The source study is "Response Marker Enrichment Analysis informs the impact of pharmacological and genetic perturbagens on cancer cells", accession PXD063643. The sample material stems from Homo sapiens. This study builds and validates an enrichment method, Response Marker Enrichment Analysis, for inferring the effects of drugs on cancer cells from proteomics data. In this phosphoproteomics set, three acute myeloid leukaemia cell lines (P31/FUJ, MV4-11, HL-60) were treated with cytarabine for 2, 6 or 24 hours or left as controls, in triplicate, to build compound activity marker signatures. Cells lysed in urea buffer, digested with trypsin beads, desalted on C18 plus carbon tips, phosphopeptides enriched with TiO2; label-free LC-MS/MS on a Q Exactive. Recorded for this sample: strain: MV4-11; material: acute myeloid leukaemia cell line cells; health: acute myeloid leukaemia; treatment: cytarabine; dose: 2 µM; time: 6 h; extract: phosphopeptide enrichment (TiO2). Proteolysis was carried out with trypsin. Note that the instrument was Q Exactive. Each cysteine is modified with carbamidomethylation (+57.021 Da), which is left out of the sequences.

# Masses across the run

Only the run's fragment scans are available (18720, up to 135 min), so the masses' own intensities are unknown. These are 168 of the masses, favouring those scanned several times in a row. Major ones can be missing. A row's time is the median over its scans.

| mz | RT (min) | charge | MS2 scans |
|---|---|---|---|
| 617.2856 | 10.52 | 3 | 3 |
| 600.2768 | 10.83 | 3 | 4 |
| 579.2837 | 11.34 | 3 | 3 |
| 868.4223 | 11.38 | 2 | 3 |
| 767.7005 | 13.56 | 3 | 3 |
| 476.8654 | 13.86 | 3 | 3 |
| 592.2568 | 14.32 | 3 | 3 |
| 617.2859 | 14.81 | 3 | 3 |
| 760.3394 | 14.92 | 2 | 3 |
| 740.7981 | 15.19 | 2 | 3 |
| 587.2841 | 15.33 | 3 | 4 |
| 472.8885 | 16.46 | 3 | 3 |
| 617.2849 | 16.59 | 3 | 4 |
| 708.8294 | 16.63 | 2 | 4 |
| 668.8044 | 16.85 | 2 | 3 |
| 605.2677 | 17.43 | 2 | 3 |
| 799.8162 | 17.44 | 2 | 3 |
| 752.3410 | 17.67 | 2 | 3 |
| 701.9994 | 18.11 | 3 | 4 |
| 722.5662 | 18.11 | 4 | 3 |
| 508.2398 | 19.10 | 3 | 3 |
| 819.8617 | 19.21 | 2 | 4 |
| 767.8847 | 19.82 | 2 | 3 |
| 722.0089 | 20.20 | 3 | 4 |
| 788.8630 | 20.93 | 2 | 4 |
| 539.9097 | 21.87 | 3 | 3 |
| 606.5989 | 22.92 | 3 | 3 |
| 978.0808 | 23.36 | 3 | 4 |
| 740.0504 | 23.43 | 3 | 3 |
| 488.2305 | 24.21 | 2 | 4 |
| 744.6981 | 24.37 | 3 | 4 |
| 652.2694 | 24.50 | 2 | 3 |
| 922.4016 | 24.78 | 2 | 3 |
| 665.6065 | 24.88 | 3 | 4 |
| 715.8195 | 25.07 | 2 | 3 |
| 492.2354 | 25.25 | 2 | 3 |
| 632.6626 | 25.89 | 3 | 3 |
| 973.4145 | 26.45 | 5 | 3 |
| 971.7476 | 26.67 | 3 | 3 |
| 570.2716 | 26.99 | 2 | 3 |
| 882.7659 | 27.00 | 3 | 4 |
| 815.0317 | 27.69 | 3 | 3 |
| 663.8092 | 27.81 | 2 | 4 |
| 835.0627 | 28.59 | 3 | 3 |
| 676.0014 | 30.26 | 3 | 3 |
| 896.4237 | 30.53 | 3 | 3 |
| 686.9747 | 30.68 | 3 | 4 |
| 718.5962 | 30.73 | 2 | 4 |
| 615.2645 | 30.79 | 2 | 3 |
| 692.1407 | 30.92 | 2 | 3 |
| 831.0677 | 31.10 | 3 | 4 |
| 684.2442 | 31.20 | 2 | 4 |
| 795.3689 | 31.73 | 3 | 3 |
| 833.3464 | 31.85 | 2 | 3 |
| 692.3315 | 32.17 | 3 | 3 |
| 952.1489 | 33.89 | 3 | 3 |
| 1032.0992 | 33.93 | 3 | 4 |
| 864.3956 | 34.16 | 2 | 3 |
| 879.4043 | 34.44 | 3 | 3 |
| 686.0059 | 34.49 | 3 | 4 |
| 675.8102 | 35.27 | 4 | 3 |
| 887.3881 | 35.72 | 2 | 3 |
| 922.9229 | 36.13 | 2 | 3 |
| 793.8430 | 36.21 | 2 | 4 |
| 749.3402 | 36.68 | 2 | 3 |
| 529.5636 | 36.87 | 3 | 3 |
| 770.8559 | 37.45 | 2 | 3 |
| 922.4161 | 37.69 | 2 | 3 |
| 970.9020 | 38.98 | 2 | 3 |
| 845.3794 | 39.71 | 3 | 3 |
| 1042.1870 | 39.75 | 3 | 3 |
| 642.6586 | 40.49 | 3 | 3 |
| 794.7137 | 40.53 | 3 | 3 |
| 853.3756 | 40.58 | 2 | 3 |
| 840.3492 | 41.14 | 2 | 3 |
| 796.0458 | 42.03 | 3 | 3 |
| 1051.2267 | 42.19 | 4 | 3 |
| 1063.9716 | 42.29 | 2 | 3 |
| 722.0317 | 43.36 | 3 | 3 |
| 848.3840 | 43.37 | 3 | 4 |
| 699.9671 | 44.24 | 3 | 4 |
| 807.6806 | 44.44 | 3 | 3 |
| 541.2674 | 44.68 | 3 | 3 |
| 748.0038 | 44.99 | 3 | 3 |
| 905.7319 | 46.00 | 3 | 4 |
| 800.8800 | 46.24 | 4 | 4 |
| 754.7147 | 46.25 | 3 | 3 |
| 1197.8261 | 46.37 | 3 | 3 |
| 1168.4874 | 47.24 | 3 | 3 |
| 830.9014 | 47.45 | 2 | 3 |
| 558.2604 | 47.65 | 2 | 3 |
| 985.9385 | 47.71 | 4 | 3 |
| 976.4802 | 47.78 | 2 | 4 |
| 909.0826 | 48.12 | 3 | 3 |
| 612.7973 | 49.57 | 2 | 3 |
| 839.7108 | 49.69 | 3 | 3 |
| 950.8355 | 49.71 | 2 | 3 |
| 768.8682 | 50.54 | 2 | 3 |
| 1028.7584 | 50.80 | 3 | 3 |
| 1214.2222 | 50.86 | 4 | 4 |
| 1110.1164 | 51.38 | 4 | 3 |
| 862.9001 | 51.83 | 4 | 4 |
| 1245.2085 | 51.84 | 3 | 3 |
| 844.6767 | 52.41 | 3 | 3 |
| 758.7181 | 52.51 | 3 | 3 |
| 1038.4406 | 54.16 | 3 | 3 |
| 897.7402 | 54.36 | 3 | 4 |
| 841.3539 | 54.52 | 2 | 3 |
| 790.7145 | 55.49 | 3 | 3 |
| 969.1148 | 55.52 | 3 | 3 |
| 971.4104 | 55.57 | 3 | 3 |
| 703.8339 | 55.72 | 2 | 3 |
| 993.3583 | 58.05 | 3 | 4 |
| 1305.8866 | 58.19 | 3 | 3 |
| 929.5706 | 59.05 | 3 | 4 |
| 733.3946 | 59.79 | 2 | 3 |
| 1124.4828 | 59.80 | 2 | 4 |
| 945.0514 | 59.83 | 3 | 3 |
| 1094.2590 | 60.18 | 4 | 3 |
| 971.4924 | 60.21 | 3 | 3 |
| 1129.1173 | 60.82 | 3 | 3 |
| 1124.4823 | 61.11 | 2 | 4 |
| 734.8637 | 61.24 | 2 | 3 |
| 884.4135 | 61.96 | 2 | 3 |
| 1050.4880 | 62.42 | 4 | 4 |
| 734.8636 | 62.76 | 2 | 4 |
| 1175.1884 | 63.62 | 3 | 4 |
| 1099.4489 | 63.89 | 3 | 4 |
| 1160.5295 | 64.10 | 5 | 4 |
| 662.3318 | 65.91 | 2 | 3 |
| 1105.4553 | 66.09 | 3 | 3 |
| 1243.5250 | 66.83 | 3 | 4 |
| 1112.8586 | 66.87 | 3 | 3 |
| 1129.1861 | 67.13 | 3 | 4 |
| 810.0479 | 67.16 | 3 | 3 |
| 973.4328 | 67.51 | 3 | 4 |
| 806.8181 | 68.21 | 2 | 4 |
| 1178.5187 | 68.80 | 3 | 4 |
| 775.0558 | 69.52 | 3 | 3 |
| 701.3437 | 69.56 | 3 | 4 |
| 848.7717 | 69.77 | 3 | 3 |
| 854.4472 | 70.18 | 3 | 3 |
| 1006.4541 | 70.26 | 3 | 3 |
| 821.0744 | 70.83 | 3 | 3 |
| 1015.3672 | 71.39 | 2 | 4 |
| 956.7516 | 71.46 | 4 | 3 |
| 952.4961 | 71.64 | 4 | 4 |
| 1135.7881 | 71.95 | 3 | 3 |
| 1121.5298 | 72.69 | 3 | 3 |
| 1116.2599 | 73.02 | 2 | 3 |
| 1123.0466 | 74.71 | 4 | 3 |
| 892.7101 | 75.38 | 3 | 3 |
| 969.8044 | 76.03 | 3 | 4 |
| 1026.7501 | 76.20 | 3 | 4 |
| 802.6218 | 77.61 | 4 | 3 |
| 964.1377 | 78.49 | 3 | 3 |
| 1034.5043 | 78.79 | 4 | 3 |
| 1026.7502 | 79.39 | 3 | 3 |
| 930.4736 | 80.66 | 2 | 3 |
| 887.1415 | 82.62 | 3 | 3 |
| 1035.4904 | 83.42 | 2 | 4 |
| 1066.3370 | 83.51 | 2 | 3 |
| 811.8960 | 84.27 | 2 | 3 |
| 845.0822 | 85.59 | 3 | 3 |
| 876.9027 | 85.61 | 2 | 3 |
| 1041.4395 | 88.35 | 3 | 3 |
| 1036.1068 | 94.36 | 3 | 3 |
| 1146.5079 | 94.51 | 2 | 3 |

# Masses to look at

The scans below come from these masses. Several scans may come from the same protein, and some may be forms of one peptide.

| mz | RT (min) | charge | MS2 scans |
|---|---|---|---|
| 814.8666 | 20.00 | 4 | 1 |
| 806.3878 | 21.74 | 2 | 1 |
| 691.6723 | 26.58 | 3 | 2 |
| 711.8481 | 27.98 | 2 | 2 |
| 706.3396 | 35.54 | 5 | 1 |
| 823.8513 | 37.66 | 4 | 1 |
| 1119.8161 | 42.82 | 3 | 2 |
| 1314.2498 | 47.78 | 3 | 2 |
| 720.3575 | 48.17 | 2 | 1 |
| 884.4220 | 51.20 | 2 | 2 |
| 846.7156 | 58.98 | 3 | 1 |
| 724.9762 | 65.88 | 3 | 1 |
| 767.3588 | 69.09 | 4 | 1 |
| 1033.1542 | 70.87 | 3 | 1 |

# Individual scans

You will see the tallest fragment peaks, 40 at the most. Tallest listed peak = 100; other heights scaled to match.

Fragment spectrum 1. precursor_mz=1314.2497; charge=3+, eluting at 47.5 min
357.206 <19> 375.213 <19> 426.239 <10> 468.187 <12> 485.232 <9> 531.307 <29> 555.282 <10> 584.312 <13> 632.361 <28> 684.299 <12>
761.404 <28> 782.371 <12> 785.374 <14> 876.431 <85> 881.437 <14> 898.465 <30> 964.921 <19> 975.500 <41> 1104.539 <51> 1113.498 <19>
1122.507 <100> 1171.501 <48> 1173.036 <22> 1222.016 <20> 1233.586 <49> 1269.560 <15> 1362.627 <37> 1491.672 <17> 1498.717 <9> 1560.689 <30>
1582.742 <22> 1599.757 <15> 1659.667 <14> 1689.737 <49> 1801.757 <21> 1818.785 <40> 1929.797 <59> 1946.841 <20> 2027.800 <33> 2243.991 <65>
Ion assignments:
b5	485.23
y5	531.31
b6	584.31
y6	632.36
y7	761.40
b8	785.37
y8	876.43
b9-17	881.44
b9	898.47
y9	975.50
y10	1104.54
y20-98^2	1122.51
y20^2	1171.50
y21-98^2	1173.04
y21^2	1222.02
y11	1233.59
y12	1362.63
y13	1491.67
b14	1498.72
y14-98	1560.69
b15-17	1582.74
b15	1599.76
y15-98	1689.74
y16-98	1818.79
y17-98	1946.84
y17-17	2027.80
y20-98	2243.99
Suggested sequence: VQGEAVSNIQENTQTPTVQEES[Phospho]EEEEVDETGVEVK (confidence 99%)

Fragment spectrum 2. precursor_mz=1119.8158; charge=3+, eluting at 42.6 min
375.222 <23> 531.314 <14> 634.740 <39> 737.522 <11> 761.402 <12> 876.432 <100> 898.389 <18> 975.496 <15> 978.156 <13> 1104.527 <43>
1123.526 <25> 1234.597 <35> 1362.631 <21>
Relative to scan 1, this peptide measures about 583.30 Da lighter. Recurring here: that scan's y5, y7, y8, y9, y10 and y12.
Ion assignments:
y3	375.22
y5	531.31
y7	761.40
y8	876.43
b8-17	898.39
y9	975.50
y10	1104.53
y12	1362.63
Suggested sequence: SNIQENTQT[Phospho]PTVQEESEEEEVDETGVEVK (confidence 50%); else SNIQENTQTPT[Phospho]VQEESEEEEVDETGVEVK (confidence 10%); else SNIQENTQTPTVQEES[Phospho]EEEEVDETGVEVK (confidence 10%); else S[Phospho]NIQENTQTPTVQEESEEEEVDETGVEVK (confidence 10%); else none of these (confidence 20%)
Localization is not certain.

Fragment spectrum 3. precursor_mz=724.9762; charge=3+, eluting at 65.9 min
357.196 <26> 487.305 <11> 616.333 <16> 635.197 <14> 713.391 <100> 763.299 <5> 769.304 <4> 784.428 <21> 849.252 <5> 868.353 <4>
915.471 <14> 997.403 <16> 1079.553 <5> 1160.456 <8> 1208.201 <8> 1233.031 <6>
Ion assignments:
y6^2	357.20
y4	487.31
y5	616.33
y6	713.39
b7-98	769.30
y7	784.43
b7-18	849.25
b8-98	868.35
y8	915.47
b9-98	997.40
b10-98	1160.46
Suggested sequence: AYS[Phospho]FCGTVEYMAPEVVNR (confidence 65%); else AYSFCGT[Phospho]VEYMAPEVVNR (confidence 20%); else none of these (confidence 15%)
Localization is not certain.

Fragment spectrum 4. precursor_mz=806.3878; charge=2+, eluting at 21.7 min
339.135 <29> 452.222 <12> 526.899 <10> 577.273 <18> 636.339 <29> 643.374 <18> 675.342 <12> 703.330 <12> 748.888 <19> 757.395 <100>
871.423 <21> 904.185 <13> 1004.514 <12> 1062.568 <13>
Ion assignments:
b3	339.14
b4	452.22
b11-98^2	577.27
y6	643.37
b6	703.33
p-98^2	757.40
b8-98	871.42
y10-98	1062.57
Suggested sequence: SNHLNHVS[Phospho]PGQLTK (confidence 90%)

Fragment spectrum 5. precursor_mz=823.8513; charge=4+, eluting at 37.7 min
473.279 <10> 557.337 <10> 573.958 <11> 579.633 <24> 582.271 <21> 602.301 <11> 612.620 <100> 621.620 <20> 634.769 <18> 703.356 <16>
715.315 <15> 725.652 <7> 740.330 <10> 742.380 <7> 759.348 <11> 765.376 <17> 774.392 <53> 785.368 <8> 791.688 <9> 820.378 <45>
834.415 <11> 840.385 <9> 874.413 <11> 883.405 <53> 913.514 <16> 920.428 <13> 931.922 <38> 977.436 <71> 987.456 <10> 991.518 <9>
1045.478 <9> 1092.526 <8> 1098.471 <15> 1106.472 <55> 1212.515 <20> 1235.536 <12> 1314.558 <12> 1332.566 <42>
Ion assignments:
y5	473.28
y7	703.36
y14^2	715.32
b13-18^2	740.33
b15^2	820.38
b16-17^2	840.39
b17-98^2	883.41
y9	920.43
b18-98^2	931.92
y10	977.44
b10-17	1098.47
y11	1106.47
y12	1235.54
y13-18	1314.56
y13	1332.57
Suggested sequence: KSSFNVS[Phospho]DVARPEAAGS[Phospho]PPEEGGCTEGTPAK (confidence 30%); else KS[Phospho]SFNVSDVARPEAAGS[Phospho]PPEEGGCTEGTPAK (confidence 25%); else KSS[Phospho]FNVSDVARPEAAGS[Phospho]PPEEGGCTEGTPAK (confidence 25%); else none of these (confidence 20%)
Localization is not certain.

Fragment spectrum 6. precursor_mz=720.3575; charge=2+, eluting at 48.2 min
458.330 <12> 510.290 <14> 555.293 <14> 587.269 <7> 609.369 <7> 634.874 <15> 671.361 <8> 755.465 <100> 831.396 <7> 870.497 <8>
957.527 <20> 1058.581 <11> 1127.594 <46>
Ion assignments:
y4	458.33
internal PAEVL	510.29
b6-98	587.27
p-98^2	671.36
y7	755.47
y8	870.50
y9	957.53
y10	1058.58
y11-98	1127.59
Suggested sequence: TIS[Phospho]TSDPAEVLVK (confidence 80%); else T[Phospho]ISTSDPAEVLVK (confidence 10%); else TIST[Phospho]SDPAEVLVK (confidence 5%)
Localization is not certain.

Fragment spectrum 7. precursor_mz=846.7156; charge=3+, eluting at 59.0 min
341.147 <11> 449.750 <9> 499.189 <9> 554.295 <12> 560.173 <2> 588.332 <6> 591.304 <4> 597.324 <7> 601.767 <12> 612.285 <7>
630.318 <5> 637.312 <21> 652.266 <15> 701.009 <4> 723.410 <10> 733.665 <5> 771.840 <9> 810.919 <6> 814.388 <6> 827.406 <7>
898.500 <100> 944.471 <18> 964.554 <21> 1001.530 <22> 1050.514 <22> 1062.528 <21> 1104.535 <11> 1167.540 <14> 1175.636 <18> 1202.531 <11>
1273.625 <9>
Ion assignments:
b4	341.15
y8^2	449.75
y11-98^2	588.33
y5	591.30
y11^2	637.31
b15-98^2	771.84
y14^2	810.92
y8	898.50
y17-98^2	944.47
y19-98^2	1050.51
b12-98	1167.54
y11-98	1175.64
y11	1273.63
Suggested sequence: GPGEPDS[Phospho]PTPLHPPT[Phospho]PPILSTDR (confidence 55%); else GPGEPDSPT[Phospho]PLHPPT[Phospho]PPILSTDR (confidence 30%)
Localization is not certain.

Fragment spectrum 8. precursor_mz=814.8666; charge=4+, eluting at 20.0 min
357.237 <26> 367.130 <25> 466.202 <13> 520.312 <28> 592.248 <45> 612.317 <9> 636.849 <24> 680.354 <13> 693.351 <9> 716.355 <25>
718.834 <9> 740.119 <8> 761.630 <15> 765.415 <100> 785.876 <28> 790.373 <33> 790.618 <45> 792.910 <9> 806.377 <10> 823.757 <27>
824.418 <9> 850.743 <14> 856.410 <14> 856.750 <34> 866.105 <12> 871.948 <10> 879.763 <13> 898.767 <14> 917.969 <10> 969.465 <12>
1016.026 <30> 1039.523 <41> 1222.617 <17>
Ion assignments:
b3	367.13
b4	466.20
y4	520.31
b6-98	592.25
y11^2	680.35
y18^3	693.35
p-98^4	790.37
p-98^4+i	790.62
y13^2	792.91
y22^3	856.41
y22^3+i	856.75
y15^2	871.95
y18^2	1039.52
y10	1222.62
Suggested sequence: DHNVGS[Phospho]PPKS[Phospho]PTHASPQHTQTEKDYPLK (confidence 85%); else none of these (confidence 15%)

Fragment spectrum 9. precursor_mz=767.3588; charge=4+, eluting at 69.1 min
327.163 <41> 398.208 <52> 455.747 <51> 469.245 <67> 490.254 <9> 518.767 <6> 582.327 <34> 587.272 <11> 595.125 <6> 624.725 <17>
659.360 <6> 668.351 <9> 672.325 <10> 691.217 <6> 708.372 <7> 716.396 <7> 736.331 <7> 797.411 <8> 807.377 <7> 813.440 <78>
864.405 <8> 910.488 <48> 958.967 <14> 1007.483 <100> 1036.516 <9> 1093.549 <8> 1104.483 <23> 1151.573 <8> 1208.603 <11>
Ion assignments:
b4	327.16
b5	398.21
y9^2	455.75
b6	469.25
y10-98^2	490.25
y11-98^2	518.77
b7	582.33
y12-18^2	587.27
y6	659.36
b9-18	708.37
y7	716.40
b10	797.41
y8	813.44
y9	910.49
y25-98^2	958.97
y26-98^2	1007.48
y11-98	1036.52
y12-98	1093.55
Suggested sequence: [Acetyl]-AAAAAALSGAGTPPAGGGAGGGGAGGGGS[Phospho]PPGGWAVAR (confidence 75%); else [Acetyl]-AAAAAALSGAGT[Phospho]PPAGGGAGGGGAGGGGSPPGGWAVAR (confidence 10%)
Localization is not certain.

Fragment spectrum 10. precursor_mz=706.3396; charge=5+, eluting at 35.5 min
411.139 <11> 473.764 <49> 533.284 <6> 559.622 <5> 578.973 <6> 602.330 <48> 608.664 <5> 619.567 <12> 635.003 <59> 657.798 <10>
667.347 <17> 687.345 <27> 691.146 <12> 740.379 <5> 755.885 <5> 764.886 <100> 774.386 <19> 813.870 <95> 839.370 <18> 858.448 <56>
Ion assignments:
b3	411.14
y4	533.28
y11-18^2	687.35
b14-98^2	764.89
b14^2	813.87
y7	858.45
Suggested sequence: SRS[Phospho]PITTNHRPSPDPEQRPLRS[Phospho]PLDNMIR (confidence 30%); else SRSPITTNHRPS[Phospho]PDPEQRPLRS[Phospho]PLDNMIR (confidence 15%); else S[Phospho]RSPITTNHRPSPDPEQRPLRS[Phospho]PLDNMIR (confidence 5%); else none of these (confidence 50%)
Localization is not certain.

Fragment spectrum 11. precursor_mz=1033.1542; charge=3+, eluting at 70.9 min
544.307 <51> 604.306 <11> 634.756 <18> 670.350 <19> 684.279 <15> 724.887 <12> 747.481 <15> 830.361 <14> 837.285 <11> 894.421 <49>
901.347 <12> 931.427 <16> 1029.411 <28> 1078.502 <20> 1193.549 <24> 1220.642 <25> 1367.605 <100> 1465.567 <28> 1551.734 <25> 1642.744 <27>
Ion assignments:
y6	544.31
y8-98	670.35
b14^2	724.89
b7-18	747.48
y10-98	931.43
y10	1029.41
y11-98	1078.50
b12	1220.64
y14-98	1367.61
y14	1465.57
y16-98	1551.73
Suggested sequence: ELLAKPIGPDDAIDALSSDFTCGS[Phospho]PTAAGK (confidence 85%); else none of these (confidence 15%)

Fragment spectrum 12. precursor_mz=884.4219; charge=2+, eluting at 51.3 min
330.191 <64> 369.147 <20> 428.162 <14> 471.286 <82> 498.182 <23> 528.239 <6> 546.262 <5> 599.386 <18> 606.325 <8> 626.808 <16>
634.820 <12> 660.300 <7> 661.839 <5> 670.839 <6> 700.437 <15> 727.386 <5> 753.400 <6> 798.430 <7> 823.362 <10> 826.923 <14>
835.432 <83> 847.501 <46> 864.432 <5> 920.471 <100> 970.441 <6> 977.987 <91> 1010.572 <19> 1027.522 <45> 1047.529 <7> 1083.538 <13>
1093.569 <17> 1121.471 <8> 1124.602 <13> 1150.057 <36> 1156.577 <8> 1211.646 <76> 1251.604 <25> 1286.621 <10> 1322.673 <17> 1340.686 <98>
Ion assignments:
b3	428.16
y4	471.29
b5-98	546.26
y5	599.39
y10^2	606.33
b6-98	660.30
y11-18^2	661.84
y11^2	670.84
y6	700.44
y12^2	727.39
b7-98	823.36
p-98^2	835.43
y7	847.50
b8-98	970.44
y8	1010.57
y9	1124.60
y10	1211.65
y11-18	1322.67
y11	1340.69
Suggested sequence: S[Phospho]FLESNYFTKPNLK (confidence 99%)

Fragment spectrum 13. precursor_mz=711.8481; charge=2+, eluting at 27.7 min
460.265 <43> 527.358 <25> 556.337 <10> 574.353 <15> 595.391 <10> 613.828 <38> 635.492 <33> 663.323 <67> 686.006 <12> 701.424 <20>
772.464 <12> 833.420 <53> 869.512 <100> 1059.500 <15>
Ion assignments:
y5	527.36
y7	701.42
y8	772.46
y9	869.51
Suggested sequence: T[Phospho]PTSSPASSPLVAK (confidence 45%); else TPTSS[Phospho]PASSPLVAK (confidence 25%); else TPTS[Phospho]SPASSPLVAK (confidence 10%); else TPT[Phospho]SSPASSPLVAK (confidence 10%)
Localization is not certain.

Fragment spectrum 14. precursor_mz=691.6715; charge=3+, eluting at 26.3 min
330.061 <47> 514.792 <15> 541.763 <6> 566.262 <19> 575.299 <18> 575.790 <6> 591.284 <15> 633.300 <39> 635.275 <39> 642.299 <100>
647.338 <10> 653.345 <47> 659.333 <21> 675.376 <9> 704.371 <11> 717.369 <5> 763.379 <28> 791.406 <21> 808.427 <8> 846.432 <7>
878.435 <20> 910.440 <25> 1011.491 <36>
Ion assignments:
y9^2	514.79
b5	591.28
y11-17^2	633.30
y6	675.38
b6	704.37
b7	791.41
b8	878.44
Suggested sequence: RYPSSISSS[Phospho]PQKDLTQAK (confidence 85%); else none of these (confidence 15%)

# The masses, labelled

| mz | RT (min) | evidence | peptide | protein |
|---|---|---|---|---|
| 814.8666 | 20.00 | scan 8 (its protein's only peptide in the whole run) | DHNVGS[Phospho]PPKS[Phospho]PTHASPQHTQTEKDYPLK | BLTP3B (rests on one peptide) |
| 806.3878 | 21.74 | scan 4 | SNHLNHVS[Phospho]PGQLTK | CCNYL1 |
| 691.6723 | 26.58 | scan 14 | RYPSSISSS[Phospho]PQKDLTQAK | UBAP2L |
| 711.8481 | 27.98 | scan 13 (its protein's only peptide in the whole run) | T[Phospho]PTSSPASSPLVAK (site uncertain) | RRP1B (rests on one peptide) |
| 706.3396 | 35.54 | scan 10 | SRS[Phospho]PITTNHRPSPDPEQRPLRS[Phospho]PLDNMIR (only a guess) | ETV6, if the peptide is right |
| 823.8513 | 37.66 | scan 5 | KSSFNVS[Phospho]DVARPEAAGS[Phospho]PPEEGGCTEGTPAK (only a guess) | ARHGAP45, if the peptide is right |
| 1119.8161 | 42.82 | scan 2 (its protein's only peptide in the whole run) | SNIQENTQT[Phospho]PTVQEESEEEEVDETGVEVK (site uncertain) | NACA (rests on one peptide) |
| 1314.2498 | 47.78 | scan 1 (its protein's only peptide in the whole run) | VQGEAVSNIQENTQTPTVQEES[Phospho]EEEEVDETGVEVK | NACA (rests on one peptide) |
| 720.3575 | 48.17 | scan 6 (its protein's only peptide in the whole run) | TIS[Phospho]TSDPAEVLVK (site uncertain) | MTDH (rests on one peptide) |
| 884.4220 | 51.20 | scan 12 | S[Phospho]FLESNYFTKPNLK | ZFC3H1 |
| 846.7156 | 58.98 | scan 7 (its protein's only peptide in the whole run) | GPGEPDS[Phospho]PTPLHPPT[Phospho]PPILSTDR (site uncertain) | KMT2A (rests on one peptide) |
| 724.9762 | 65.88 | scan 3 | AYS[Phospho]FCGTVEYMAPEVVNR (site uncertain) | RPS6KA1 (or a close relative) |
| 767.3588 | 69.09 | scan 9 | [Acetyl]-AAAAAALSGAGTPPAGGGAGGGGAGGGGS[Phospho]PPGGWAVAR (site uncertain) | FOXK2 |
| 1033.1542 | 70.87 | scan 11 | ELLAKPIGPDDAIDALSSDFTCGS[Phospho]PTAAGK | CAST (or a close relative) |

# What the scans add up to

- Scans 1 and 2: 2 peptides of Nascent polypeptide-associated complex subunit alpha (NACA, Q13765). These scans cover residues 145-179 of its 215 residues.